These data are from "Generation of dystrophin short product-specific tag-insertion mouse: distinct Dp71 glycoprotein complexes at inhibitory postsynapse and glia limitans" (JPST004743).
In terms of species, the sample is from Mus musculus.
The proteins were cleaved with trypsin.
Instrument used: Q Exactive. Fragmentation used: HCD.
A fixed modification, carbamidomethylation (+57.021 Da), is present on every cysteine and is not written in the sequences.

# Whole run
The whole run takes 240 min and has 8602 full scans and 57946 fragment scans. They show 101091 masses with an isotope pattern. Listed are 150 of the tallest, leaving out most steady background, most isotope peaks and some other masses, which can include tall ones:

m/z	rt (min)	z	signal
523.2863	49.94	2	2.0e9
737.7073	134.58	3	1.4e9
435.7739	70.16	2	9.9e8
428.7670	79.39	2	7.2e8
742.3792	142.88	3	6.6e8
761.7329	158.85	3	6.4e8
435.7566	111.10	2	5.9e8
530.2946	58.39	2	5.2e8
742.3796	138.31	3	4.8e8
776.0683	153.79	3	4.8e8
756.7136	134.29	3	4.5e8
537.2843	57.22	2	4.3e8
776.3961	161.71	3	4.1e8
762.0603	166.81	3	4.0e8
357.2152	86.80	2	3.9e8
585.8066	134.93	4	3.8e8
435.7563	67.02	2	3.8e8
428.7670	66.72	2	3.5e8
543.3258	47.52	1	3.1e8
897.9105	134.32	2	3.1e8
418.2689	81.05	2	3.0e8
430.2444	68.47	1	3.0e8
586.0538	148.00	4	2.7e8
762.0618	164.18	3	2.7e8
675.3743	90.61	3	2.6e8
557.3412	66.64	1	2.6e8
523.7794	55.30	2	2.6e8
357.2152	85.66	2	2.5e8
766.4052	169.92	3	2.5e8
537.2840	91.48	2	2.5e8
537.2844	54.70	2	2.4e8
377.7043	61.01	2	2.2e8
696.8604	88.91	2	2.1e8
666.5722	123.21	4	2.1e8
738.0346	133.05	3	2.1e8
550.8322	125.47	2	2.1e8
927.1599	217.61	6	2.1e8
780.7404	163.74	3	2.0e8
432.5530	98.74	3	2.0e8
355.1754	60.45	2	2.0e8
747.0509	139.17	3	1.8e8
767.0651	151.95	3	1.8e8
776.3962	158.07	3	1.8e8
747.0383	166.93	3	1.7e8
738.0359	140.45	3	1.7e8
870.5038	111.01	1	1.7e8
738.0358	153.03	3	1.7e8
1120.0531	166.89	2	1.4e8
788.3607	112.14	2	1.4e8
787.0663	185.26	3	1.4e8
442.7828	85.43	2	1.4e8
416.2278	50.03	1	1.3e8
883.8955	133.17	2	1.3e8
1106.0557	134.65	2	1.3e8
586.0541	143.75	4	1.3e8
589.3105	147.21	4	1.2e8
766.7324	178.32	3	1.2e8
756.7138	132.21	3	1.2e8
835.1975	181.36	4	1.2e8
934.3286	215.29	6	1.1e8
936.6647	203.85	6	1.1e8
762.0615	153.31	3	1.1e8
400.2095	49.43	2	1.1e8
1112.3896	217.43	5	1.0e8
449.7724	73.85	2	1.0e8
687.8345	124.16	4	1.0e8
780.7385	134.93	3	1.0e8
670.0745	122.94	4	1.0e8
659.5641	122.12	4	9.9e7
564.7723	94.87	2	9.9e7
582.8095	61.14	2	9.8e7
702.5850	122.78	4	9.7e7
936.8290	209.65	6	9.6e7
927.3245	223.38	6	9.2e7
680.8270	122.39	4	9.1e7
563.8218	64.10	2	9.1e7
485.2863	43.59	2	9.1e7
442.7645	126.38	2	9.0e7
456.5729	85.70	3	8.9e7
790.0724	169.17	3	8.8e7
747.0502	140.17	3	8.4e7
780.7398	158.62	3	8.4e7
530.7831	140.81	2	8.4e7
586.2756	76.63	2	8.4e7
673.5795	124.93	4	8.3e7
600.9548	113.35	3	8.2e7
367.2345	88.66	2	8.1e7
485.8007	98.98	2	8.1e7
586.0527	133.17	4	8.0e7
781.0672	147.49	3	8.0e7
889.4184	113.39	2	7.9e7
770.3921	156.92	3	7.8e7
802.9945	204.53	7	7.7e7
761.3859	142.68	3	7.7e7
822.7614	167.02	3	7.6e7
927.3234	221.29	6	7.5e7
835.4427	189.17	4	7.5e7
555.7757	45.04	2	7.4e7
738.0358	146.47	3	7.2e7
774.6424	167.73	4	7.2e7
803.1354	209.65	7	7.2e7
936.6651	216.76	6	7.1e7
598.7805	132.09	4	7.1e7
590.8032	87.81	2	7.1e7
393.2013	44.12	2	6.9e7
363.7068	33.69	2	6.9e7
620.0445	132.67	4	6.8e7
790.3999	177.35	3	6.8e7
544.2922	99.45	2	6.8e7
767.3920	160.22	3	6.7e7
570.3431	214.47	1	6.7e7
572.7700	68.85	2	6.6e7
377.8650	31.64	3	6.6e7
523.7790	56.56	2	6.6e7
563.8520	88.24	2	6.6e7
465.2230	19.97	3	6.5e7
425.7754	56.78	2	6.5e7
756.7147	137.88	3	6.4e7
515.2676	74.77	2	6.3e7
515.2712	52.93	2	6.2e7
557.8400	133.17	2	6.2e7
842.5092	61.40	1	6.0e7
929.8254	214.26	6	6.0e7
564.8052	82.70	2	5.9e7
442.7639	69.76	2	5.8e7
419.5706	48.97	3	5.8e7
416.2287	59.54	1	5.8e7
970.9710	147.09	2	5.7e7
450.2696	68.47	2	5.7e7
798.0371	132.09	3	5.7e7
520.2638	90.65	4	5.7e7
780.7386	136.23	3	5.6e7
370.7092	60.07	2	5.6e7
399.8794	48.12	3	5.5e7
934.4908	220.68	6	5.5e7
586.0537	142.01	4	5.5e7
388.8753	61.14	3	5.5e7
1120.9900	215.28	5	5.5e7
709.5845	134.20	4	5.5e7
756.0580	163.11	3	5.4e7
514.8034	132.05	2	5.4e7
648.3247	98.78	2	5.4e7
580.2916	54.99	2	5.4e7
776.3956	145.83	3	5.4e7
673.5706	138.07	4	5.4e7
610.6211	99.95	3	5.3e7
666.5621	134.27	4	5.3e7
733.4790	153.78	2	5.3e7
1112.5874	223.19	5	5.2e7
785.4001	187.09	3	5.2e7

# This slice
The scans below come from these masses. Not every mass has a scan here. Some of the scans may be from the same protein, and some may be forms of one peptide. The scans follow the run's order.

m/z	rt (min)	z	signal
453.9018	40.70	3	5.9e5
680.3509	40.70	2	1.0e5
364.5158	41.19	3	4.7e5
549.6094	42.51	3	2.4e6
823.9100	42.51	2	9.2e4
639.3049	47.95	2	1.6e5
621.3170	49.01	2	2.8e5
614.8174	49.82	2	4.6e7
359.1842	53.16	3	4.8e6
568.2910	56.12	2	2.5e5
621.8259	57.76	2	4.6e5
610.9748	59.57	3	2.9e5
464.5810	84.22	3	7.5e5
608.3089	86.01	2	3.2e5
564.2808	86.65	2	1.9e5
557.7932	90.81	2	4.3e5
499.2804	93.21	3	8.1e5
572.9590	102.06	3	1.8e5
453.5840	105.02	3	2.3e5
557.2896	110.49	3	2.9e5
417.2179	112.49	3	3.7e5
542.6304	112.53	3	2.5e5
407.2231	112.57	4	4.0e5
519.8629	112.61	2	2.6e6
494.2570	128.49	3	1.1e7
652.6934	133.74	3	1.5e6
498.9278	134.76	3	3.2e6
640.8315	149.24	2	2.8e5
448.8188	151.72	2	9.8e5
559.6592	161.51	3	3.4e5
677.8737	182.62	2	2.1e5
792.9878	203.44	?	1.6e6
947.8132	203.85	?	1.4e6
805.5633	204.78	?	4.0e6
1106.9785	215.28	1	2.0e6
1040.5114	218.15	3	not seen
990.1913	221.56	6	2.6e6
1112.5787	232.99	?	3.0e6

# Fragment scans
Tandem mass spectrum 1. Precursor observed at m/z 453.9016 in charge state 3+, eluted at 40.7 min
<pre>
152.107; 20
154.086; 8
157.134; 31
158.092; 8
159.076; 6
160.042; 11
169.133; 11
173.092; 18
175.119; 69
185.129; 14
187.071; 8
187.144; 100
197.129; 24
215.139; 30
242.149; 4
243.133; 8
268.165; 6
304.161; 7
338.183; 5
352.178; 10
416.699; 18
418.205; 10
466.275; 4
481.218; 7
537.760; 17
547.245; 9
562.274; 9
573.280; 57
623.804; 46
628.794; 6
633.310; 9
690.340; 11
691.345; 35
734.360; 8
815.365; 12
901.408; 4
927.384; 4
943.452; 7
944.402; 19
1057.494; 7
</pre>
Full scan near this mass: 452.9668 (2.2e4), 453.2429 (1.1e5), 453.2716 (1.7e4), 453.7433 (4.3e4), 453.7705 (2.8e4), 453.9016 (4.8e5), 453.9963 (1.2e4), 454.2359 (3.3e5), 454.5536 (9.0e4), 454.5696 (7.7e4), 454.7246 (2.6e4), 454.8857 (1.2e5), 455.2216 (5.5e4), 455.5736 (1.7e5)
Interpretation: LTALEERENER
Probability correct: 0.99
From: Spectrin beta chain (Sptbn2, Q68FG2)
Labelled peaks: 175.119 -> y1, 304.161 -> y2, 418.205 -> y3, 547.245 -> y4, 352.178 -> y5^2, 416.699 -> y6^2, 481.218 -> y7^2, 537.760 -> y8^2, 573.280 -> y9^2, 623.804 -> y10^2, 215.139 -> b2, 158.092 -> y1-NH3, 815.365 -> y6-NH3, 944.402 -> y7-NH3, 1057.494 -> y8-NH3, 197.129 -> b2-H2O, 268.165 -> b3-H2O, 187.144 -> a2, 157.134 -> int AL-CO, 173.092 -> int TA, 185.129 -> int AL, 243.133 -> int LE

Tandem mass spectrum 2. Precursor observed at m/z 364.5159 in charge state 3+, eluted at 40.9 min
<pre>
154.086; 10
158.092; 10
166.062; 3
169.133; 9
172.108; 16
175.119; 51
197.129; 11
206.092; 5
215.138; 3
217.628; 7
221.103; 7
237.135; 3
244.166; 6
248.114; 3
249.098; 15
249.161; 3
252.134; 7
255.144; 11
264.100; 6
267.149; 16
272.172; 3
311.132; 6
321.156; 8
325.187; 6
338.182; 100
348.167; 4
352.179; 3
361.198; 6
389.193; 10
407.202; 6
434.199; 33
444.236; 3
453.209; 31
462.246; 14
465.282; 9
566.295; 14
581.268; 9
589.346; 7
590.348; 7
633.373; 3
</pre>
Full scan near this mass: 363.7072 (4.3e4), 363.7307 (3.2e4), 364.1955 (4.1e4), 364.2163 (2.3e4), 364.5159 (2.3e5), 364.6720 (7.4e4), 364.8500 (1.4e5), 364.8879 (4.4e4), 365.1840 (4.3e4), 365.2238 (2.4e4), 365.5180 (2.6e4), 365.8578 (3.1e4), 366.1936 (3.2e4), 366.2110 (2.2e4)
Interpretation: M[Oxidation]LQHIDYR
Probability correct: 0.99
From: Small nuclear ribonucleoprotein-associated protein B (Snrpb, P27048) (or a close relative)
Labelled peaks: 175.119 -> y1, 338.182 -> y2, 453.209 -> y3, 566.295 -> y4, 352.179 -> y5^2, 158.092 -> y1-NH3, 321.156 -> y2-NH3, 407.202 -> y6-H2O^2, 197.129 -> b2-CH4SO, 325.187 -> b3-CH4SO, 462.246 -> b4-CH4SO

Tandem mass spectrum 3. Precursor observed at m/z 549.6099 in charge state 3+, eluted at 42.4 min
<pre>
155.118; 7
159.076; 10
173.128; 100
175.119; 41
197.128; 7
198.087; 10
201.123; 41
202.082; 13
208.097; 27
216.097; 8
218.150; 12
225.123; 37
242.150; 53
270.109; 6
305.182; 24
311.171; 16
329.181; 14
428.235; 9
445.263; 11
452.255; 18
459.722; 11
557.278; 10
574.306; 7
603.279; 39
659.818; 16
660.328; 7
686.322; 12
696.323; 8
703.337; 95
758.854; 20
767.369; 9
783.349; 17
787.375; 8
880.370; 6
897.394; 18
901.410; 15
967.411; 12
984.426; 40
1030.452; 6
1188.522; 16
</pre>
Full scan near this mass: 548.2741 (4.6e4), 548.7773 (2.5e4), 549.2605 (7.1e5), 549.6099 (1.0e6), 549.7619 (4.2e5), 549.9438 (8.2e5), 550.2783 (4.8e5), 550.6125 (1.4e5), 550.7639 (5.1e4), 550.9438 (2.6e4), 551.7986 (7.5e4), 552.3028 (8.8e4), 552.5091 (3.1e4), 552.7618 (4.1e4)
Interpretation: LQSIGTENTEENRR
Probability correct: 0.98
From: Fructose-bisphosphate aldolase A (Aldoa, P05064)
Labelled peaks: 175.119 -> y1, 445.263 -> y3, 574.306 -> y4, 459.722 -> y7^2, 603.279 -> y10^2, 659.818 -> y11^2, 767.369 -> y13^2, 242.150 -> b2, 329.181 -> b3, 428.235 -> y3-NH3, 557.278 -> y4-NH3, 686.322 -> y5-NH3, 787.375 -> y6-NH3, 901.410 -> y7-NH3, 1030.452 -> y8-NH3, 1188.522 -> y10-NH3, 758.854 -> y13-NH3^2, 225.123 -> b2-NH3, 311.171 -> b3-H2O, 159.076 -> int GT, 173.128 -> int SI-CO, 198.087 -> int QS-H2O, 201.123 -> int SI, 216.097 -> int QS

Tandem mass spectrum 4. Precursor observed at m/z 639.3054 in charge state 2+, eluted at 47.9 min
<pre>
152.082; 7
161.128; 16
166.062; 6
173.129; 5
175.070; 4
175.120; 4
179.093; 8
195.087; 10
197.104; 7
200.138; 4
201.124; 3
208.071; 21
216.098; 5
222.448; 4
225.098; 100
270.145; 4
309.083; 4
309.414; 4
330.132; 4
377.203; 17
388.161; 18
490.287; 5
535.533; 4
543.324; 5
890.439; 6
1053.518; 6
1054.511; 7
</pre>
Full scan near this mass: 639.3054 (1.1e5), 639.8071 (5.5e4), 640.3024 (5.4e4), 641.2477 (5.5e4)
Interpretation: SHYAAEEISEK[Methyl]
Probability correct: 0.25
Close rivals: SHYAAEEISE[Methyl]K (0.10); anything else (0.65)
From: Spectrin beta chain (Sptbn2, Q68FG2), if the peptide is right
Labelled peaks for the first candidate: 161.128 -> y1, 377.203 -> y3, 490.287 -> y4, 890.439 -> y8, 1053.518 -> y9, 225.098 -> b2, 388.161 -> b3, 197.104 -> a2, 173.129 -> int IS-CO, 201.124 -> int IS, 330.132 -> int AEE

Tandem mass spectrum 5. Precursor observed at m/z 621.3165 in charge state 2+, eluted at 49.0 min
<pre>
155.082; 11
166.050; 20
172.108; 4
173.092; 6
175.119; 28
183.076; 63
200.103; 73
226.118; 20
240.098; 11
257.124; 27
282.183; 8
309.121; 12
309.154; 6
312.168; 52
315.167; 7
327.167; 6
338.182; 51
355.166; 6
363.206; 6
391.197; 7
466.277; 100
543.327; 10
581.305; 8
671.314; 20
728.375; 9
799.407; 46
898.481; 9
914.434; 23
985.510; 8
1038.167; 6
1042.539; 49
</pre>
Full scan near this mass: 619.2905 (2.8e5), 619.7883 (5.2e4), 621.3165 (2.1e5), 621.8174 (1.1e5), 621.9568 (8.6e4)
Interpretation: AQGSVAFDYRK
Probability correct: 0.99
From: Spectrin beta chain (Sptbn2, Q68FG2)
Labelled peaks: 466.277 -> y3, 581.305 -> y4, 728.375 -> y5, 799.407 -> y6, 898.481 -> y7, 985.510 -> y8, 1042.539 -> y9, 200.103 -> b2, 257.124 -> b3, 391.197 -> y6-H2O^2, 183.076 -> b2-NH3, 240.098 -> b3-NH3, 172.108 -> a2, 315.167 -> int GSVA

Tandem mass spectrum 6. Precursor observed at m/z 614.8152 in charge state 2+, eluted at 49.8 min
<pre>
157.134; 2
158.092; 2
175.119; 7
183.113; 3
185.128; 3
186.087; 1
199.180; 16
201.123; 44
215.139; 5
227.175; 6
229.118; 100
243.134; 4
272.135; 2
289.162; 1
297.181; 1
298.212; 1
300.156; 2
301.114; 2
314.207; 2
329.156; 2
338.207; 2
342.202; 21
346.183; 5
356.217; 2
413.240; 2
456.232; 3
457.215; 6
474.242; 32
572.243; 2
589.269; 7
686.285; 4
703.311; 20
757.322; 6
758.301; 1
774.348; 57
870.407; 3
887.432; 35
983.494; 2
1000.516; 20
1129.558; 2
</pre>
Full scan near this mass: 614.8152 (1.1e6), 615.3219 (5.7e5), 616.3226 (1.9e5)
Interpretation: VEIIANDQGNR
Probability correct: 0.90
From: Heat shock cognate 71 kDa protein (Hspa8, P63017) (or a close relative)
Labelled peaks: 175.119 -> y1, 289.162 -> y2, 346.183 -> y3, 474.242 -> y4, 589.269 -> y5, 703.311 -> y6, 774.348 -> y7, 887.432 -> y8, 1000.516 -> y9, 1129.558 -> y10, 229.118 -> b2, 342.202 -> b3, 158.092 -> y1-NH3, 272.135 -> y2-NH3, 329.156 -> y3-NH3, 456.232 -> y4-H2O, 457.215 -> y4-NH3, 572.243 -> y5-NH3, 686.285 -> y6-NH3, 757.322 -> y7-NH3, 870.407 -> y8-NH3, 983.494 -> y9-NH3, 201.123 -> a2, 314.207 -> a3, 157.134 -> int IA-CO, 185.128 -> int IA, 186.087 -> int AN, 199.180 -> int II-CO, 215.139 -> int EI-CO, 227.175 -> int II, 243.134 -> int EI, 298.212 -> int IIA, 301.114 -> int AND, 338.207 -> int EII-H2O, 356.217 -> int EII

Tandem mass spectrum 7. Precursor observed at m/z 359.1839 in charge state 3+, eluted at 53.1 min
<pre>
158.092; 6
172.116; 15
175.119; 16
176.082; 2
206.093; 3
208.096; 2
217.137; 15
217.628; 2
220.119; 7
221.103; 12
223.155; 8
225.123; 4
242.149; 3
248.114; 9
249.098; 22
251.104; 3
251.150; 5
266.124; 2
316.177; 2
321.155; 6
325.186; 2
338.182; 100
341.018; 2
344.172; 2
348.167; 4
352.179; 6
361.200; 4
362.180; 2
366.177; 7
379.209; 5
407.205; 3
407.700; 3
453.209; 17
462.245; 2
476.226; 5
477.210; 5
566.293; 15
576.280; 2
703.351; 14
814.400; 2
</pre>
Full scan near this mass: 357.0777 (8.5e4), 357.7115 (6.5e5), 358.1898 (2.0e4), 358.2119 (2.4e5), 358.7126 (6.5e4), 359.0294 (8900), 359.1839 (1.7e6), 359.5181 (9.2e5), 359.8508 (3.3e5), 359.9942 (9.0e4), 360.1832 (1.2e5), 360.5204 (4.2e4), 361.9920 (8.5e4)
Compared with scan 2, the neutral mass is about 16.00 Da lighter. Shared peaks include that scan's y1, y2, y3, y4 and y5^2.
Interpretation: MLQHIDYR
Probability correct: 0.99
From: Small nuclear ribonucleoprotein-associated protein B (Snrpb, P27048) (or a close relative)
Labelled peaks: 175.119 -> y1, 338.182 -> y2, 453.209 -> y3, 566.293 -> y4, 703.351 -> y5, 352.179 -> y5^2, 158.092 -> y1-NH3, 321.155 -> y2-NH3, 407.205 -> y6-H2O^2, 217.137 -> a2, 223.155 -> int HI-CO, 242.149 -> int LQ, 251.150 -> int HI, 266.124 -> int QH, 366.177 -> int HID, 379.209 -> int LQH

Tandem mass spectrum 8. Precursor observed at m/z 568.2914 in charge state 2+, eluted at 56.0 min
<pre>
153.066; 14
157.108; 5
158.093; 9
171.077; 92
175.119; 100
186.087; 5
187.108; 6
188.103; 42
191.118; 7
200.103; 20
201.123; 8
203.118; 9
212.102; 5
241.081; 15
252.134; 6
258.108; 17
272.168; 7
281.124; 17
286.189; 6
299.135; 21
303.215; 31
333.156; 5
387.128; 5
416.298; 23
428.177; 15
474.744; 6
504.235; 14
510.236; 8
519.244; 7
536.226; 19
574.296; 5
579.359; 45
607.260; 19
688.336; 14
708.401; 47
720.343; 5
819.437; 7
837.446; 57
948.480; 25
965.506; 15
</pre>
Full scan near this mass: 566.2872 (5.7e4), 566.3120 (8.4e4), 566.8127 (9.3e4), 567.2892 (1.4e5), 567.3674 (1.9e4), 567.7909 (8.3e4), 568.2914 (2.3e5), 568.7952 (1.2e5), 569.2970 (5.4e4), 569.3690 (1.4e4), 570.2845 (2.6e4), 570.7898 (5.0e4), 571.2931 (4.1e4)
Interpretation: [Formyl]-AAQEEYIKR
Probability correct: 0.90
From: Fructose-bisphosphate aldolase A (Aldoa, P05064)
Labelled peaks: 175.119 -> y1, 303.215 -> y2, 416.298 -> y3, 579.359 -> y4, 708.401 -> y5, 837.446 -> y6, 965.506 -> y7, 171.077 -> b2, 299.135 -> b3, 428.177 -> b4, 157.108 -> y1-H2O, 158.093 -> y1-NH3, 286.189 -> y2-NH3, 819.437 -> y6-H2O, 948.480 -> y7-NH3, 474.744 -> y7-NH3^2, 153.066 -> b2-H2O, 281.124 -> b3-H2O, 200.103 -> int AQ, 258.108 -> int QE

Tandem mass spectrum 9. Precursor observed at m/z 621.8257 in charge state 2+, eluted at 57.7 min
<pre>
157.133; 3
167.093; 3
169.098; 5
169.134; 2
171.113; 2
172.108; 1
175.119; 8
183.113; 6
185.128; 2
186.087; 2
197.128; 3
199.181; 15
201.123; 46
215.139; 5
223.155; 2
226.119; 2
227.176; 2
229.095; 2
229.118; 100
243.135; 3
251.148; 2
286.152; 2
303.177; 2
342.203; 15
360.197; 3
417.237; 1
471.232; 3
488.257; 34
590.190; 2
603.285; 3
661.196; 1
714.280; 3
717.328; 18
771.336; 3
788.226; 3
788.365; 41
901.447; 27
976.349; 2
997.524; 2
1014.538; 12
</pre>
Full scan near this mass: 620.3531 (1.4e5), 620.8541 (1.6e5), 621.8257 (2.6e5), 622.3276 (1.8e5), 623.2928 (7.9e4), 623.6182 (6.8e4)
Relative to scan 6, the neutral mass is about 14.02 Da heavier. The peaks in common include that scan's b2 and b3. Moved by the same mass: scan 6's y2 to 303.177, y3 to 360.197, y4 to 488.257, y5 to 603.285, y6 to 717.328.
Interpretation: VEIIANDQGNR[Methyl]
Probability correct: 0.75
Close rivals: anything else (0.25)
From: Heat shock cognate 71 kDa protein (Hspa8, P63017) (or a close relative), if the peptide is right
Labelled peaks: 303.177 -> y2, 360.197 -> y3, 488.257 -> y4, 603.285 -> y5, 717.328 -> y6, 788.365 -> y7, 901.447 -> y8, 1014.538 -> y9, 229.118 -> b2, 342.203 -> b3, 172.108 -> y1-NH3, 286.152 -> y2-NH3, 471.232 -> y4-NH3, 771.336 -> y7-NH3, 201.123 -> a2, 157.133 -> int IA-CO, 185.128 -> int IA, 186.087 -> int AN, 199.181 -> int II-CO, 215.139 -> int EI-CO, 227.176 -> int II, 243.135 -> int EI

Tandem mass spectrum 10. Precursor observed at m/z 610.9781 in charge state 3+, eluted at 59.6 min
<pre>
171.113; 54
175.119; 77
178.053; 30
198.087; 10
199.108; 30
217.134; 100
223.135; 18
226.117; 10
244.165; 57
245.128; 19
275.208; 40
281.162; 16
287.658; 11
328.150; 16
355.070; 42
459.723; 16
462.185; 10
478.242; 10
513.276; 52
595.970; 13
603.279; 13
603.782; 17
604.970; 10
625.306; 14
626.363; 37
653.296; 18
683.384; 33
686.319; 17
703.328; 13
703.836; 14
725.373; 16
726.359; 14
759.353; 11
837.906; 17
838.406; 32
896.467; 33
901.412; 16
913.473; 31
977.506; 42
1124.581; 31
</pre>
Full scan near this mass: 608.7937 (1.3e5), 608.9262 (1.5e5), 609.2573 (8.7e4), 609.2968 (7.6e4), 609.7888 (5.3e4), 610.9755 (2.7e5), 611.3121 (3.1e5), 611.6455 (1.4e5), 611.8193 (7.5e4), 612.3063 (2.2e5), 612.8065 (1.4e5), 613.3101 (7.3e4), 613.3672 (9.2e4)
Against scan 3, the neutral mass is about 184.10 Da heavier. Shared peaks include that scan's y1, y7^2 and y10^2. Moved by the same mass: scan 3's b3 to 513.276 (b4 here).
Interpretation: [Formyl]-RLQSIGTENTEENRR
Probability correct: 0.70
Close rivals: RLQS[Formyl]IGTENTEENRR (0.15); anything else (0.15)
From: Fructose-bisphosphate aldolase A (Aldoa, P05064)
Labelled peaks for the first candidate: 175.119 -> y1, 223.135 -> y3^2, 287.658 -> y4^2, 459.723 -> y7^2, 603.279 -> y10^2, 513.276 -> b4, 626.363 -> b5, 683.384 -> b6, 913.473 -> b8, 686.319 -> y5-NH3, 901.412 -> y7-NH3, 281.162 -> b2-NH3, 604.970 -> parent-H2O^3, 603.782 -> y10^2 iso1

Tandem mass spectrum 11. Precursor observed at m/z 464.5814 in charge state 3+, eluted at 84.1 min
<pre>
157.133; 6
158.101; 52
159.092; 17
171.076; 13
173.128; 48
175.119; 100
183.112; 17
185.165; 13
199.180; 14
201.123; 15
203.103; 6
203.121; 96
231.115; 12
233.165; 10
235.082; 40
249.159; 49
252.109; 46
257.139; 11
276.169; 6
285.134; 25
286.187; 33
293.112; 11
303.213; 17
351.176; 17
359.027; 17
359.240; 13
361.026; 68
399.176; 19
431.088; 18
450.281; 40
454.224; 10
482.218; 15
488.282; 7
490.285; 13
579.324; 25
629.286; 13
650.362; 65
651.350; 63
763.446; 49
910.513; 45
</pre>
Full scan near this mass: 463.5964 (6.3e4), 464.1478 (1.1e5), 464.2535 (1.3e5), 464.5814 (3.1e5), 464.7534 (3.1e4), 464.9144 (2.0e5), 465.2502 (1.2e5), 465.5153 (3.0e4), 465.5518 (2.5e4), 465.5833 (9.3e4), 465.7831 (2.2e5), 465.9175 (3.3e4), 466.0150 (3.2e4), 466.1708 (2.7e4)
Interpretation: MVNHFIAEFKR
Probability correct: 0.99
From: Heat shock cognate 71 kDa protein (Hspa8, P63017)
Labelled peaks: 175.119 -> y1, 303.213 -> y2, 450.281 -> y3, 579.324 -> y4, 650.362 -> y5, 763.446 -> y6, 910.513 -> y7, 231.115 -> b2, 482.218 -> b4, 629.286 -> b5, 286.187 -> y2-NH3, 203.121 -> a2, 454.224 -> a4, 252.109 -> int NH, 257.139 -> int HF-CO, 276.169 -> int FK, 285.134 -> int HF, 351.176 -> int VNH, 399.176 -> int NHF

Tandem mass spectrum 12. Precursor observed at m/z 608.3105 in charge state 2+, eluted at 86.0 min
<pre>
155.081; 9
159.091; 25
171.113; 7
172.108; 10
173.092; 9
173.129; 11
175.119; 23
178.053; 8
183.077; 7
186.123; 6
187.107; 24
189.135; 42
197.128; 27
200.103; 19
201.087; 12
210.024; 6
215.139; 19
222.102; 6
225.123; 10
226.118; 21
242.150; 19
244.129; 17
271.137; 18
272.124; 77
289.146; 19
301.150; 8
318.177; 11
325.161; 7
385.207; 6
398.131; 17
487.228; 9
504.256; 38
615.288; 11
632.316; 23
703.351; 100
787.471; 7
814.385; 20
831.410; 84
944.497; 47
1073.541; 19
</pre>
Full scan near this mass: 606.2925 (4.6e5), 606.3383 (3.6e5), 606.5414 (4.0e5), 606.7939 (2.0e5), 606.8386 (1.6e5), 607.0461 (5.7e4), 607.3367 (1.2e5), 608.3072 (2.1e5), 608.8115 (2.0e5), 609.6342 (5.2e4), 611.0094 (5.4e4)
Interpretation: AAELQAQWER[Methyl]
Probability correct: 0.65
Close rivals: AAELQAQWE[Methyl]R (0.25)
From: Spectrin beta chain (Sptbn2, Q68FG2)
Labelled peaks for the first candidate: 189.135 -> y1, 318.177 -> y2, 504.256 -> y3, 632.316 -> y4, 703.351 -> y5, 831.410 -> y6, 944.497 -> y7, 1073.541 -> y8, 272.124 -> b3, 385.207 -> b4, 172.108 -> y1-NH3, 301.150 -> y2-NH3, 487.228 -> y3-NH3, 615.288 -> y4-NH3, 814.385 -> y6-NH3, 244.129 -> a3, 173.092 -> int AE-CO, 183.077 -> int AE-H2O, 200.103 -> int QA, 201.087 -> int AE, 242.150 -> int LQ, 159.091 -> imm W

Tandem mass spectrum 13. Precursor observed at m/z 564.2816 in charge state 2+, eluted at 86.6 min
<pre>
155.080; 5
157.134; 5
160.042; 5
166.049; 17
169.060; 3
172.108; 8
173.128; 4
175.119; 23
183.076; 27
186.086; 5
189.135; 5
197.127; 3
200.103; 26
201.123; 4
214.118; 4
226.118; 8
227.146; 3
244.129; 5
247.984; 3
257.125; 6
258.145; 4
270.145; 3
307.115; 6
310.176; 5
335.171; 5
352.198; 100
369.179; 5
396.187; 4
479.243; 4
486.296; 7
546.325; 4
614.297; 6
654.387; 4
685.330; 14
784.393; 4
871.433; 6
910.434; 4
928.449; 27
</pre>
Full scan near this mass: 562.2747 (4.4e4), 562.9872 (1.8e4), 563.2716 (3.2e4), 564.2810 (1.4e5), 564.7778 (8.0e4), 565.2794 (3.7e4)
Relative to scan 5, the neutral mass is about 114.07 Da lighter. Shared peaks include scan 5's b2 and b3. Shifted by that mass: scan 5's y3 to 352.198 (y2 here), y5 to 614.297 (y4 here), y6 to 685.330 (y5 here), y7 to 784.393 (y6 here), y8 to 871.433 (y7 here).
Interpretation: AQGSVAFDYR[Methyl]
Probability correct: 0.90
From: Spectrin beta chain (Sptbn2, Q68FG2)
Labelled peaks: 189.135 -> y1, 352.198 -> y2, 614.297 -> y4, 685.330 -> y5, 784.393 -> y6, 871.433 -> y7, 928.449 -> y8, 200.103 -> b2, 257.125 -> b3, 335.171 -> y2-NH3, 910.434 -> y8-H2O, 183.076 -> b2-NH3, 172.108 -> a2, 186.086 -> int QG, 226.118 -> int GSV-H2O, 244.129 -> int GSV, 258.145 -> int SVA

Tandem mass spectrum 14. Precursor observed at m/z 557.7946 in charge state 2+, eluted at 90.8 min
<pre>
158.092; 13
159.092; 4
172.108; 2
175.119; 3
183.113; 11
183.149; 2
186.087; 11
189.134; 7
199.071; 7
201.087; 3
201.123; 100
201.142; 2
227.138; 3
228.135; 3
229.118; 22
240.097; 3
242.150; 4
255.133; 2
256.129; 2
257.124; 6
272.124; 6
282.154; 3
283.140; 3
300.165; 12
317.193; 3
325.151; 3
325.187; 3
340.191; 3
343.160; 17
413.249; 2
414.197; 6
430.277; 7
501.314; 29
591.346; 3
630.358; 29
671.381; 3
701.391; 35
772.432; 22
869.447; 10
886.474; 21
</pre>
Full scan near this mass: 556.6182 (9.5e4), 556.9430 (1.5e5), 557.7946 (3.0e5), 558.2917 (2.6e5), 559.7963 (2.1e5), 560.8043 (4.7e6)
Interpretation: DLNAAEALQR[Methyl]
Probability correct: 0.90
From: Spectrin beta chain (Sptbn2, Q68FG2)
Labelled peaks: 189.134 -> y1, 317.193 -> y2, 430.277 -> y3, 501.314 -> y4, 630.358 -> y5, 701.391 -> y6, 772.432 -> y7, 886.474 -> y8, 229.118 -> b2, 343.160 -> b3, 414.197 -> b4, 172.108 -> y1-NH3, 300.165 -> y2-NH3, 413.249 -> y3-NH3, 869.447 -> y8-NH3, 325.151 -> b3-H2O, 201.123 -> a2, 158.092 -> int NA-CO, 186.087 -> int NA, 201.087 -> int AE, 228.135 -> int LN, 242.150 -> int LQ, 257.124 -> int NAA, 272.124 -> int AAE

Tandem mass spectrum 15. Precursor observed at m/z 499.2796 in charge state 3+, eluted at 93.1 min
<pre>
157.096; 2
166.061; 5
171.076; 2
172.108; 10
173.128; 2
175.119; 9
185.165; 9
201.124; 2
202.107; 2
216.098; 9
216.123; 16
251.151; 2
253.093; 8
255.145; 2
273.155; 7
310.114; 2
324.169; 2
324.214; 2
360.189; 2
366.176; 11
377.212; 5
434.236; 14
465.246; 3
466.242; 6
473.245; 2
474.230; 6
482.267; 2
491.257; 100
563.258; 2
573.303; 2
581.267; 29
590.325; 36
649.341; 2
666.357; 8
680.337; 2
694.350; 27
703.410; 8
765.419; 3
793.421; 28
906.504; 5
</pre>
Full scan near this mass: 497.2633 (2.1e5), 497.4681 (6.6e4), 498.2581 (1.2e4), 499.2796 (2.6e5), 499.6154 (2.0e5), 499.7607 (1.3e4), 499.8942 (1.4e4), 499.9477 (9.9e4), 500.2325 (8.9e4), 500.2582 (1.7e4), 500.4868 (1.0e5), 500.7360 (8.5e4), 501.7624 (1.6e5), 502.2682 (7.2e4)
Interpretation: SQIHDIVLVGGSTR[Methyl]
Probability correct: 0.80
Close rivals: anything else (0.20)
From: Heat shock cognate 71 kDa protein (Hspa8, P63017), if the peptide is right
Labelled peaks: 377.212 -> y3, 434.236 -> y4, 491.257 -> y5, 590.325 -> y6, 703.410 -> y7, 216.098 -> b2, 466.242 -> b4, 581.267 -> b5, 694.350 -> b6, 793.421 -> b7, 906.504 -> b8, 172.108 -> y1-NH3, 273.155 -> y2-NH3, 360.189 -> y3-NH3, 473.245 -> y5-H2O, 474.230 -> y5-NH3, 573.303 -> y6-NH3, 563.258 -> b5-H2O, 666.357 -> a6, 157.096 -> int VG, 251.151 -> int IH, 253.093 -> int HD, 366.176 -> int IHD, 465.246 -> int HDIV

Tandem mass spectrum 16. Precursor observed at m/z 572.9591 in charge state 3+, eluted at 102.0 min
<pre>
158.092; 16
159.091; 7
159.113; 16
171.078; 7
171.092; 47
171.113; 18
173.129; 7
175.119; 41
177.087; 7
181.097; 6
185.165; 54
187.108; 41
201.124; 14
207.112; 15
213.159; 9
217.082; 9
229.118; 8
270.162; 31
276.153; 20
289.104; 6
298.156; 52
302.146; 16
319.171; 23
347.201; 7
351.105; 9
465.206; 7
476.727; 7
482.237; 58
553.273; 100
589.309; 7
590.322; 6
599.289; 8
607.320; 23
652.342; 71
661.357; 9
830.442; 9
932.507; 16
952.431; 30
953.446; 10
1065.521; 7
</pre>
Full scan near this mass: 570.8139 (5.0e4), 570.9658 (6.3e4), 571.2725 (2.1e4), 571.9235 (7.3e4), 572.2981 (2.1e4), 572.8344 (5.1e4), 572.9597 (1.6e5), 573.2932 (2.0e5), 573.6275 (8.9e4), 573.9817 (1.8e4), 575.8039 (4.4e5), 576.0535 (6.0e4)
Interpretation: [Formyl]-KHEAIETDIVAYSGR
Probability correct: 0.80
Close rivals: anything else (0.20)
From: Spectrin beta chain (Sptbn2, Q68FG2), if the peptide is right
Labelled peaks: 175.119 -> y1, 319.171 -> y3, 482.237 -> y4, 553.273 -> y5, 652.342 -> y6, 607.320 -> b5, 952.431 -> b8, 476.727 -> b8^2, 1065.521 -> b9, 158.092 -> y1-NH3, 302.146 -> y3-NH3, 465.206 -> y4-NH3, 589.309 -> b5-H2O, 171.113 -> int VA, 185.165 -> int IV-CO, 201.124 -> int DI-CO, 213.159 -> int IV, 217.082 -> int TD, 229.118 -> int DI

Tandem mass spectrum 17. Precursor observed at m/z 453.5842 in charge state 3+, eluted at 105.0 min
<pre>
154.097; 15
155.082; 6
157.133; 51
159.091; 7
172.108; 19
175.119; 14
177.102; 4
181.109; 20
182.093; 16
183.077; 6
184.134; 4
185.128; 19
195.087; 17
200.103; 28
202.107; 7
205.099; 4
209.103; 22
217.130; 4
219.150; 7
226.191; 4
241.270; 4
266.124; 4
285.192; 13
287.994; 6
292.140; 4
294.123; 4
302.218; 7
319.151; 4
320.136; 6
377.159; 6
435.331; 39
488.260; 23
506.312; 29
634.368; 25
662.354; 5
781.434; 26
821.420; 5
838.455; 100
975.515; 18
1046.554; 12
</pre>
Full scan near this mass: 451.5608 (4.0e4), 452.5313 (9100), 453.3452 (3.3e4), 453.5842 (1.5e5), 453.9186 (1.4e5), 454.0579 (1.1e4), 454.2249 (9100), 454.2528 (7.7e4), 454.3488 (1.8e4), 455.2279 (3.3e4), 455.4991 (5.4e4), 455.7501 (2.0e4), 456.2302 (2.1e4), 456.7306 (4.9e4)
Interpretation: LAQAHGFQGFLR[Methyl]
Probability correct: 0.75
Close rivals: anything else (0.25)
From: Spectrin beta chain (Sptbn2, Q68FG2), if the peptide is right
Labelled peaks: 302.218 -> y2, 506.312 -> y4, 634.368 -> y5, 781.434 -> y6, 838.455 -> y7, 975.515 -> y8, 488.260 -> y8^2, 1046.554 -> y9, 185.128 -> b2, 172.108 -> y1-NH3, 821.420 -> y7-NH3, 157.133 -> a2, 285.192 -> a3, 177.102 -> int GF-CO, 181.109 -> int AH-CO, 195.087 -> int HG, 200.103 -> int AQ, 205.099 -> int GF, 209.103 -> int AH, 266.124 -> int AHG

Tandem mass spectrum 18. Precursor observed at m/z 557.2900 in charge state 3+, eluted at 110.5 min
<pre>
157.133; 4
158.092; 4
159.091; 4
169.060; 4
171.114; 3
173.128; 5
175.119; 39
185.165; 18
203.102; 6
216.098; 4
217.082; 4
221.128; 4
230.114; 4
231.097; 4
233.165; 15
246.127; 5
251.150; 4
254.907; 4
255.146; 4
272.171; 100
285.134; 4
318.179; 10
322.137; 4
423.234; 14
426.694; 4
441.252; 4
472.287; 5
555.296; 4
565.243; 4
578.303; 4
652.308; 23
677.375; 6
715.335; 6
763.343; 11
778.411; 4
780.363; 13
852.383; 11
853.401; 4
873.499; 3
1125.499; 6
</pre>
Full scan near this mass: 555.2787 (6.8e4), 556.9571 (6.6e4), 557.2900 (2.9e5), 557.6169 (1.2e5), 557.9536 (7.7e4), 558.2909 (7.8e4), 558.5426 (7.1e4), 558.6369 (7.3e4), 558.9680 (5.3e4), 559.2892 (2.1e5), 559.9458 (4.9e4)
Interpretation: LGIFICLHCSGVHR with an M+1 precursor
Probability correct: 0.85
Close rivals: anything else (0.15)
From: Arf-GAP with dual PH domain-containing protein 2 (Adap2, Q8R2V5)
Labelled peaks: 175.119 -> y1, 555.296 -> y5, 715.335 -> y6, 852.383 -> y7, 426.694 -> y7^2, 1125.499 -> y9, 171.114 -> b2, 158.092 -> y1-NH3, 318.179 -> int GIF

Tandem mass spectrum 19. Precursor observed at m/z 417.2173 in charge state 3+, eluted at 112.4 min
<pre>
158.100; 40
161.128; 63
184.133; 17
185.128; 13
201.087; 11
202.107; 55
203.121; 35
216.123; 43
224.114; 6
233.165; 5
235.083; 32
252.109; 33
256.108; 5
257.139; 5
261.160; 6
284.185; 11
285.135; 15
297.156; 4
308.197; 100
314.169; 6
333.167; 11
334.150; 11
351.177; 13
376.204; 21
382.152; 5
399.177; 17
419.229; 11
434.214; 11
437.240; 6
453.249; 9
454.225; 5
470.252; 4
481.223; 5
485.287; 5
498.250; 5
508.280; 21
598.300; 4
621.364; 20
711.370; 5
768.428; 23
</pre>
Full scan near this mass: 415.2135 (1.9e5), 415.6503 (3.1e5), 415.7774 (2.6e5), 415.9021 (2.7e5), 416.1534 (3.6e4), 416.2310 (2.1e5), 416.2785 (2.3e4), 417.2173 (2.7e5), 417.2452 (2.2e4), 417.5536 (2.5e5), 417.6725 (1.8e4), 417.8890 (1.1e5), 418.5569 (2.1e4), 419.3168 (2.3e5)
Interpretation: unassigned

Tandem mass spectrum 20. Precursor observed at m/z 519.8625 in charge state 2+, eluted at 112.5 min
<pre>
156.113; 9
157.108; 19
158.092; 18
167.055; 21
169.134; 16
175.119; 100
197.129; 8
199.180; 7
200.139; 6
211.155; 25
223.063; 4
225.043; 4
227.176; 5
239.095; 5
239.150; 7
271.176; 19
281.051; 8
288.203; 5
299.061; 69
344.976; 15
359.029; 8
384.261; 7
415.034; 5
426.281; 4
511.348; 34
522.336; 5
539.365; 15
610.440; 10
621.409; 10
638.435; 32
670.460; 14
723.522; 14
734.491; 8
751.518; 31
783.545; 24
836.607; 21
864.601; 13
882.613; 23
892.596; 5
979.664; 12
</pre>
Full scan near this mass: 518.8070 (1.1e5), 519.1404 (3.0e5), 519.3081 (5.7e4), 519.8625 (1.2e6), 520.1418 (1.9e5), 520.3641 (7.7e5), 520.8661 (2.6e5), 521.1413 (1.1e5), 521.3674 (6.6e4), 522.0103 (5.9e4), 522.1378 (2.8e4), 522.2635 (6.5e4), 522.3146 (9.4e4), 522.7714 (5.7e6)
Interpretation: RVLGLVLLR
Probability correct: 0.99
From: Small nuclear ribonucleoprotein-associated protein B (Snrpb, P27048) (or a close relative)
Labelled peaks: 175.119 -> y1, 288.203 -> y2, 670.460 -> y6, 783.545 -> y7, 882.613 -> y8, 426.281 -> b4, 539.365 -> b5, 638.435 -> b6, 751.518 -> b7, 864.601 -> b8, 157.108 -> y1-H2O, 158.092 -> y1-NH3, 271.176 -> y2-NH3, 384.261 -> y3-NH3, 239.150 -> b2-NH3, 522.336 -> b5-NH3, 621.409 -> b6-NH3, 734.491 -> b7-NH3, 610.440 -> a6, 723.522 -> a7, 836.607 -> a8, 511.348 -> parent-NH3^2, 199.180 -> int LL-CO, 227.176 -> int LL

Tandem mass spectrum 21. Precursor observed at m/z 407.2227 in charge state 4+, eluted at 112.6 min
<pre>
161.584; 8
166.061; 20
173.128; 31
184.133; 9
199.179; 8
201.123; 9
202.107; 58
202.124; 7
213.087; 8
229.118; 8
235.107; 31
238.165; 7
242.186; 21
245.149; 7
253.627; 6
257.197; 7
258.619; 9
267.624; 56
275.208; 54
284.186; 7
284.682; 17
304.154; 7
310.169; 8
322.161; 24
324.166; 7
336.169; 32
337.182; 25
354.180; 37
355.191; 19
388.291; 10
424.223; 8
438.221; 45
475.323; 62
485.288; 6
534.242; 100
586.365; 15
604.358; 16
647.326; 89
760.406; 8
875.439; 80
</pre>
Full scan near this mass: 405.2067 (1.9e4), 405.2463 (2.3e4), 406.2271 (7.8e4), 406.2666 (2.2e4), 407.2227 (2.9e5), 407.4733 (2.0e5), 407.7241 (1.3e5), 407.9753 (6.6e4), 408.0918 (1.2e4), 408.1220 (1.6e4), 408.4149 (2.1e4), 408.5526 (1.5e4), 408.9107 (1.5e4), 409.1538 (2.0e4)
Interpretation: [Formyl]-HRPDLLDFESLKK
Probability correct: 0.90
From: Spectrin beta chain (Sptbn2, Q68FG2)
Labelled peaks: 275.208 -> y2, 388.291 -> y3, 475.323 -> y4, 238.165 -> y4^2, 202.124 -> y5^3, 166.061 -> b1, 322.161 -> b2, 161.584 -> b2^2, 534.242 -> b4, 267.624 -> b4^2, 647.326 -> b5, 324.166 -> b5^2, 760.406 -> b6, 875.439 -> b7, 438.221 -> b7^2, 257.197 -> y2-H2O, 304.154 -> b2-H2O, 258.619 -> b4-H2O^2, 173.128 -> int SL-CO, 201.123 -> int SL, 213.087 -> int PD, 229.118 -> int DL, 242.186 -> int LK

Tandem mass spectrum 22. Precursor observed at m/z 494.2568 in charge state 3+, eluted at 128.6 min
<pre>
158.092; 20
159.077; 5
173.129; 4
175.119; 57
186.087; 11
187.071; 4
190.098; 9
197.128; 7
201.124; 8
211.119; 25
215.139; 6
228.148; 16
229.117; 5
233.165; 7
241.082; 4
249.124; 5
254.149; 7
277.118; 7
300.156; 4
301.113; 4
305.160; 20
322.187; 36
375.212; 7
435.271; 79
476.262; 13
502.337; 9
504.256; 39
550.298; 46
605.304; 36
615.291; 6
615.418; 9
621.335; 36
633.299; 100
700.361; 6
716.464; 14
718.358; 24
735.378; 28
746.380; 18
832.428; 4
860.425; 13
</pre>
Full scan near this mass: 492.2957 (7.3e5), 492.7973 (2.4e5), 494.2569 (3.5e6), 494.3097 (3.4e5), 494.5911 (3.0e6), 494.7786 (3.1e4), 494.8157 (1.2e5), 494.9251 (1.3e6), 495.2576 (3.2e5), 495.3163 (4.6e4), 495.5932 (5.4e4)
Interpretation: ARFEELNADLFR
Probability correct: 0.99
From: Heat shock cognate 71 kDa protein (Hspa8, P63017) (or a close relative)
Labelled peaks: 175.119 -> y1, 322.187 -> y2, 435.271 -> y3, 550.298 -> y4, 621.335 -> y5, 735.378 -> y6, 228.148 -> b2, 375.212 -> b3, 504.256 -> b4, 633.299 -> b5, 746.380 -> b6, 860.425 -> b7, 158.092 -> y1-NH3, 305.160 -> y2-NH3, 211.119 -> b2-NH3, 615.291 -> b5-H2O, 476.262 -> a4, 605.304 -> a5, 832.428 -> a7, 159.077 -> int AD-CO, 186.087 -> int NA, 187.071 -> int AD, 201.124 -> int DL-CO, 229.117 -> int DL, 249.124 -> int FE-CO, 277.118 -> int FE, 300.156 -> int ADL, 301.113 -> int NAD

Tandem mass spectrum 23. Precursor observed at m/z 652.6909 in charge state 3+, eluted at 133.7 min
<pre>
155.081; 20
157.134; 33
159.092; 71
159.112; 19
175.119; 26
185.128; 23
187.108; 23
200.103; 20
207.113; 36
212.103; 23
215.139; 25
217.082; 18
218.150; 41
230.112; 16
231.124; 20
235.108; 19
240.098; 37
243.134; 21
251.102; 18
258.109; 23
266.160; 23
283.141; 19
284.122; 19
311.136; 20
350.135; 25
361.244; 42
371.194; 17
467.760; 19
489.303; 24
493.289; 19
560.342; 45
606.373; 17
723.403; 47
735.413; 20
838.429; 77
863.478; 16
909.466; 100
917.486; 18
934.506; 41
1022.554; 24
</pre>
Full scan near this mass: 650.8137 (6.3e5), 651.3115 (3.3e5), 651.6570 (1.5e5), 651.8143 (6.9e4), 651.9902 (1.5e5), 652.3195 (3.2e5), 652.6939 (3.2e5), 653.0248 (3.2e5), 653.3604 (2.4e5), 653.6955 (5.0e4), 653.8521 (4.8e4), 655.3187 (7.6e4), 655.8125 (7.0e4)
Interpretation: KHQVLEQALADYAQTIK
Probability correct: 0.99
From: Spectrin beta chain (Sptbn2, Q68FG2)
Labelled peaks: 361.244 -> y3, 489.303 -> y4, 560.342 -> y5, 723.403 -> y6, 838.429 -> y7, 909.466 -> y8, 1022.554 -> y9, 266.160 -> b2, 493.289 -> b4, 606.373 -> b5, 735.413 -> b6, 863.478 -> b7, 934.506 -> b8, 467.760 -> b8^2, 917.486 -> b8-NH3, 157.134 -> int AL-CO, 185.128 -> int AL, 200.103 -> int QA, 207.113 -> int YA-CO, 212.103 -> int QT-H2O, 215.139 -> int TI, 230.112 -> int QT, 235.108 -> int YA, 240.098 -> int EQ-H2O, 243.134 -> int LE, 258.109 -> int EQ, 350.135 -> int ADY, 371.194 -> int LEQ

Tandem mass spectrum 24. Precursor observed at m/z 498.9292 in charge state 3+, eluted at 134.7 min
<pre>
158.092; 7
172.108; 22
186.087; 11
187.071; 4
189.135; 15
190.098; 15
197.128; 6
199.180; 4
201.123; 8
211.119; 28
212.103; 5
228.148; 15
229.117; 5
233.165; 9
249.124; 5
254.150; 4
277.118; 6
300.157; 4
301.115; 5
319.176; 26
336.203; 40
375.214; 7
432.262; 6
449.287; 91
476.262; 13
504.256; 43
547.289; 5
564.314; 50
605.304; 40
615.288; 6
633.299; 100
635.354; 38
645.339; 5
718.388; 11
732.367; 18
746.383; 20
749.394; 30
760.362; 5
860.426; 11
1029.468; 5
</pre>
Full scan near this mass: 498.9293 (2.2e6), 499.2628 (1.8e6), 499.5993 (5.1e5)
Compared with scan 22, this peptide measures about 14.02 Da heavier. The peaks in common include that scan's b2, b3, b4, b5, b6 and b7. Moved by the same mass: scan 22's y1 to 189.135, y2 to 336.203, y3 to 449.287, y4 to 564.314, y5 to 635.354.
Interpretation: ARFEELNADLFR[Methyl]
Probability correct: 0.90
From: Heat shock cognate 71 kDa protein (Hspa8, P63017) (or a close relative)
Labelled peaks: 189.135 -> y1, 336.203 -> y2, 449.287 -> y3, 564.314 -> y4, 635.354 -> y5, 749.394 -> y6, 228.148 -> b2, 375.214 -> b3, 504.256 -> b4, 633.299 -> b5, 746.383 -> b6, 860.426 -> b7, 172.108 -> y1-NH3, 319.176 -> y2-NH3, 432.262 -> y3-NH3, 547.289 -> y4-NH3, 732.367 -> y6-NH3, 211.119 -> b2-NH3, 615.288 -> b5-H2O, 1029.468 -> b9-NH3, 476.262 -> a4, 605.304 -> a5, 718.388 -> a6, 158.092 -> int NA-CO, 186.087 -> int NA, 187.071 -> int AD, 201.123 -> int DL-CO, 229.117 -> int DL, 249.124 -> int FE-CO, 277.118 -> int FE, 300.157 -> int ADL, 301.115 -> int NAD

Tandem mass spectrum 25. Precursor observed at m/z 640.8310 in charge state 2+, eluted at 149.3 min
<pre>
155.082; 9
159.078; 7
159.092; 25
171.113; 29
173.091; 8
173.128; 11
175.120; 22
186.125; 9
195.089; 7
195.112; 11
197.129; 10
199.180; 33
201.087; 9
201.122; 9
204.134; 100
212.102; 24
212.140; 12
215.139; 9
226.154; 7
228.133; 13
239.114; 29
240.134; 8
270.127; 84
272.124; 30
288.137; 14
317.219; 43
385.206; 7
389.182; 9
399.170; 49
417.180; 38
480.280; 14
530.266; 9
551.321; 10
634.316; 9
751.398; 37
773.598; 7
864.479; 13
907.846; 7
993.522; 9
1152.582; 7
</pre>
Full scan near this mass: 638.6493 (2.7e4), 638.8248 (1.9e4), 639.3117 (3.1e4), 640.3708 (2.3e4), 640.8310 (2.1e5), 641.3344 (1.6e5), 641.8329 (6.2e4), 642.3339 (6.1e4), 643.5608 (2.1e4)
Interpretation: [Formyl]-MKEIAEAYLGK
Probability correct: 0.90
From: Heat shock cognate 71 kDa protein (Hspa8, P63017)
Labelled peaks: 204.134 -> y2, 317.219 -> y3, 480.280 -> y4, 551.321 -> y5, 751.398 -> y7, 864.479 -> y8, 993.522 -> y9, 288.137 -> b2, 417.180 -> b3, 530.266 -> b4, 186.125 -> y2-H2O, 270.127 -> b2-H2O, 399.170 -> b3-H2O, 389.182 -> a3, 171.113 -> int LG, 173.091 -> int AE-CO, 201.087 -> int AE, 272.124 -> int AEA, 385.206 -> int IAEA

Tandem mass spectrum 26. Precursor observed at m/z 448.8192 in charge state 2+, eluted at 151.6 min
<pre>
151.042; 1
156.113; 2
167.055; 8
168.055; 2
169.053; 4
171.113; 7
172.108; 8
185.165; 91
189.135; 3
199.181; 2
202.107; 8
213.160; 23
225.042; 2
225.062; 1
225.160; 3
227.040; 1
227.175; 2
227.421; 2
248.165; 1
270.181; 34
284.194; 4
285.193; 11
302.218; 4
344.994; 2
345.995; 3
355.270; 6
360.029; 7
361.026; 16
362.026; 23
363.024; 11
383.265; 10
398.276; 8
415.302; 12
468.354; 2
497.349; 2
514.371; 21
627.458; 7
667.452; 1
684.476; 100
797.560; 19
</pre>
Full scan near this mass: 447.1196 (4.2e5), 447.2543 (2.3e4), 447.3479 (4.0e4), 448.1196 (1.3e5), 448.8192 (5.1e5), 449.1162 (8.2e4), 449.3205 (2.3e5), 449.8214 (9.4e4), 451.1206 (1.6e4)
Interpretation: VLGLVLLR[Methyl]
Probability correct: 0.90
From: Small nuclear ribonucleoprotein-associated protein B (Snrpb, P27048) (or a close relative)
Labelled peaks: 189.135 -> y1, 302.218 -> y2, 415.302 -> y3, 514.371 -> y4, 627.458 -> y5, 684.476 -> y6, 797.560 -> y7, 213.160 -> b2, 270.181 -> b3, 383.265 -> b4, 172.108 -> y1-NH3, 285.193 -> y2-NH3, 398.276 -> y3-NH3, 497.349 -> y4-NH3, 667.452 -> y6-NH3, 185.165 -> a2, 355.270 -> a4, 171.113 -> int LG, 199.181 -> int LL-CO, 227.175 -> int LL

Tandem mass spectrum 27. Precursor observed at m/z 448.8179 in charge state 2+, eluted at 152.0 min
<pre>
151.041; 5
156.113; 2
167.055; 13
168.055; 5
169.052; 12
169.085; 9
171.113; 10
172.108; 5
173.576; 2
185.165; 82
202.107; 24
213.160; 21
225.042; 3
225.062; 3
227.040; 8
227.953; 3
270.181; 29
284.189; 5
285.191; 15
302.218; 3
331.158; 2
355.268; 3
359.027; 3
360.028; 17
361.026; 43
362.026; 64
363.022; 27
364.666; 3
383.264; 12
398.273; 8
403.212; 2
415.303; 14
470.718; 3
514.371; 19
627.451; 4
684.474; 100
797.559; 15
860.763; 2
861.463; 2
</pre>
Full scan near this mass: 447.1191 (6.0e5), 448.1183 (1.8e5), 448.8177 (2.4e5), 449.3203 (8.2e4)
Same precursor as scan 26 and at about the same time. Recurring here: that scan's b3, b4, y2, y3, y4, y5, y6 and y7.
Interpretation: VLGLVLLR[Methyl]
Probability correct: 0.90
From: Small nuclear ribonucleoprotein-associated protein B (Snrpb, P27048) (or a close relative)
Labelled peaks: 302.218 -> y2, 415.303 -> y3, 514.371 -> y4, 627.451 -> y5, 684.474 -> y6, 797.559 -> y7, 213.160 -> b2, 270.181 -> b3, 383.264 -> b4, 172.108 -> y1-NH3, 285.191 -> y2-NH3, 398.273 -> y3-NH3, 185.165 -> a2, 355.268 -> a4, 171.113 -> int LG

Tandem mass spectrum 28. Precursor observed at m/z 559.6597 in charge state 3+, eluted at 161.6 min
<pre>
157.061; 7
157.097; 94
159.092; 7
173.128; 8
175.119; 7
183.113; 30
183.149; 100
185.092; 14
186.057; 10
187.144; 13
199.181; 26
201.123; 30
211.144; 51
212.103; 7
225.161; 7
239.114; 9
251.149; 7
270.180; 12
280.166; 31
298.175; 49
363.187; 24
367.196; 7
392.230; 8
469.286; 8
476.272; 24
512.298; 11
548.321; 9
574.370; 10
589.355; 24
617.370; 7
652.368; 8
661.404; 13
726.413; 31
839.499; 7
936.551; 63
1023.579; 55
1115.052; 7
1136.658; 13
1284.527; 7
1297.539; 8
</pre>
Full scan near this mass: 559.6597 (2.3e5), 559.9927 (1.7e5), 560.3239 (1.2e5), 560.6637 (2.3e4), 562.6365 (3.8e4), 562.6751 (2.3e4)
Interpretation: GVLSSPLSPLHLLSEK
Probability correct: 0.99
From: a variant or close relative of Arf-GAP with dual PH domain-containing protein 2 (Adap2, Q8R2V5)
Labelled peaks: 363.187 -> y3, 476.272 -> y4, 589.355 -> y5, 726.413 -> y6, 839.499 -> y7, 936.551 -> y8, 1023.579 -> y9, 512.298 -> y9^2, 1136.658 -> y10, 157.097 -> b2, 270.180 -> b3, 652.368 -> y12-NH3^2, 173.128 -> int LS-CO, 183.113 -> int LS-H2O, 183.149 -> int PL-CO, 185.092 -> int SP, 201.123 -> int LS, 211.144 -> int PL, 251.149 -> int LH, 280.166 -> int SPL-H2O, 298.175 -> int SPL, 574.370 -> int PLHLL, 661.404 -> int PLHLLS

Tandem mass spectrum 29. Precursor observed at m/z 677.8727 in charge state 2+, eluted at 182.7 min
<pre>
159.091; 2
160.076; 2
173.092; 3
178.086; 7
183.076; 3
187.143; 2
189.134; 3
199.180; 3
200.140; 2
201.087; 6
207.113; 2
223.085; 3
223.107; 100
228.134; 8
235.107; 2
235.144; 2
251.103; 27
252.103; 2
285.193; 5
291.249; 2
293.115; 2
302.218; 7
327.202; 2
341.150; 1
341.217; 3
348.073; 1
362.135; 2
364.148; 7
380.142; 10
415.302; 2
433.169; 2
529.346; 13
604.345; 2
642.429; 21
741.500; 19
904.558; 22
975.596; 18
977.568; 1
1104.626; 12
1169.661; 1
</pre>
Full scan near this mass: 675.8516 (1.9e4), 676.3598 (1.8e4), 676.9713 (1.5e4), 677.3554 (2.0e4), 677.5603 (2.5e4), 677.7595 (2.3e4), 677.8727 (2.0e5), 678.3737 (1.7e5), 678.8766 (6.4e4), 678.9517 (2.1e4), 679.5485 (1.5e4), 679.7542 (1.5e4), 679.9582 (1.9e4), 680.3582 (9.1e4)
Interpretation: SYEAYVLNIIR[Methyl]
Probability correct: 0.90
From: Sodium/potassium-transporting ATPase subunit beta-1 (Atp1b1, P14094)
Labelled peaks: 189.134 -> y1, 302.218 -> y2, 415.302 -> y3, 529.346 -> y4, 642.429 -> y5, 741.500 -> y6, 904.558 -> y7, 975.596 -> y8, 1104.626 -> y9, 251.103 -> b2, 380.142 -> b3, 285.193 -> y2-NH3, 362.135 -> b3-H2O, 433.169 -> b4-H2O, 223.107 -> a2, 173.092 -> int EA-CO, 183.076 -> int EA-H2O, 200.140 -> int LN-CO, 201.087 -> int EA, 207.113 -> int AY-CO, 228.134 -> int LN, 235.107 -> int AY, 293.115 -> int YE, 327.202 -> int VLN, 341.217 -> int LNI, 364.148 -> int YEA

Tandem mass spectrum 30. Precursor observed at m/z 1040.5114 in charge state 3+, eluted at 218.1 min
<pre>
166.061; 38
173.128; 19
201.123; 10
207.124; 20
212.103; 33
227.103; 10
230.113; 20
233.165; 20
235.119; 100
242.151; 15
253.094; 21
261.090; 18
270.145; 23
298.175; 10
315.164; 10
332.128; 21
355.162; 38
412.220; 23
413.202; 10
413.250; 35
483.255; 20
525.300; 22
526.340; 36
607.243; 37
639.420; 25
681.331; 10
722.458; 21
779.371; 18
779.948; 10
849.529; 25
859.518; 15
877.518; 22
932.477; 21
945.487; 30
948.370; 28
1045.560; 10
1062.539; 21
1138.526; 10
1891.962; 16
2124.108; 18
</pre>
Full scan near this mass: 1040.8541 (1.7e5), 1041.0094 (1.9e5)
Interpretation: not identified

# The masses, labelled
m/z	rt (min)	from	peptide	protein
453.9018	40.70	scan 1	LTALEERENER	Sptbn2
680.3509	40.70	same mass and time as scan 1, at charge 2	LTALEERENER	Sptbn2
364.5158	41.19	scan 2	M[Oxidation]LQHIDYR	Snrpb (or a close relative)
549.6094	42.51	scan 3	LQSIGTENTEENRR	Aldoa
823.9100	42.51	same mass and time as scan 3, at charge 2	LQSIGTENTEENRR	Aldoa
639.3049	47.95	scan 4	SHYAAEEISEK[Methyl] (only a guess)	Sptbn2, if the peptide is right
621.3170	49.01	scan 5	AQGSVAFDYRK	Sptbn2
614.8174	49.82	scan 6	VEIIANDQGNR	Hspa8 (or a close relative)
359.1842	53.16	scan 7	MLQHIDYR	Snrpb (or a close relative)
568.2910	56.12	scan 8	[Formyl]-AAQEEYIKR	Aldoa
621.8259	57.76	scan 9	VEIIANDQGNR[Methyl] (uncertain)	Hspa8 (or a close relative), if the peptide is right
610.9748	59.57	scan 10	[Formyl]-RLQSIGTENTEENRR (site uncertain)	Aldoa
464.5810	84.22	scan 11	MVNHFIAEFKR	Hspa8
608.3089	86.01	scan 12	AAELQAQWER[Methyl] (site uncertain)	Sptbn2
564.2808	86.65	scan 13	AQGSVAFDYR[Methyl]	Sptbn2
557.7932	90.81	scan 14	DLNAAEALQR[Methyl]	Sptbn2
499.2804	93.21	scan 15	SQIHDIVLVGGSTR[Methyl] (uncertain)	Hspa8, if the peptide is right
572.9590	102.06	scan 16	[Formyl]-KHEAIETDIVAYSGR (uncertain)	Sptbn2, if the peptide is right
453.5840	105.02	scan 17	LAQAHGFQGFLR[Methyl] (uncertain)	Sptbn2, if the peptide is right
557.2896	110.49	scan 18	LGIFICLHCSGVHR with an M+1 precursor	Adap2
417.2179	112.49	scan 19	no label	-
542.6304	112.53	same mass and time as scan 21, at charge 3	[Formyl]-HRPDLLDFESLKK	Sptbn2
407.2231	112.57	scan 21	[Formyl]-HRPDLLDFESLKK	Sptbn2
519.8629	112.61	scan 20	RVLGLVLLR	Snrpb (or a close relative)
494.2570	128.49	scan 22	ARFEELNADLFR	Hspa8 (or a close relative)
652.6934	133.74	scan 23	KHQVLEQALADYAQTIK	Sptbn2
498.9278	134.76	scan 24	ARFEELNADLFR[Methyl]	Hspa8 (or a close relative)
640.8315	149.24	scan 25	[Formyl]-MKEIAEAYLGK	Hspa8
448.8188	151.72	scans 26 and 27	VLGLVLLR[Methyl]	Snrpb (or a close relative)
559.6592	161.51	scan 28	GVLSSPLSPLHLLSEK	a variant or close relative of Adap2
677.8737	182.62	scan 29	SYEAYVLNIIR[Methyl]	Atp1b1
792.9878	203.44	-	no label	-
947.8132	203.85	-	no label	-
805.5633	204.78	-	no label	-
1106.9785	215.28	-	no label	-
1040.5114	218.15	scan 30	no label	-
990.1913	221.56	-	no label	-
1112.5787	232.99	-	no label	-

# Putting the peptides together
- Scans 1, 5, 12, 13, 14, 21 and 23: 7 peptides of Spectrin beta chain (Sptbn2, Q68FG2). These scans cover residues 218-230, 722-731, 1629-1645, 1831-1840, 2075-2085 and 2281-2291 of its 2388 residues. Scans 4, 16 and 17 may belong here too.
- Scans 2, 7, 20, 26 and 27: 3 peptides of Small nuclear ribonucleoprotein-associated protein B (Snrpb, P27048). These scans cover residues 9-16 and 65-73 of its 231 residues. Each could also come from a close relative.
- Scans 3, 8 and 10: 3 peptides of Fructose-bisphosphate aldolase A (Aldoa, P05064). These scans cover residues 43-57 and 323-331 of its 364 residues.
- Scans 6, 11, 22, 24 and 25: 4 peptides of Heat shock cognate 71 kDa protein (Hspa8, P63017). These scans cover residues 26-36, 127-137, 237-247 and 300-311 of its 646 residues. 2 of the peptides could also come from a close relative. Scans 9 and 15 may belong here too.
- Scans 18 and 28: 2 peptides of Arf-GAP with dual PH domain-containing protein 2 (Adap2, Q8R2V5) or of its close relatives.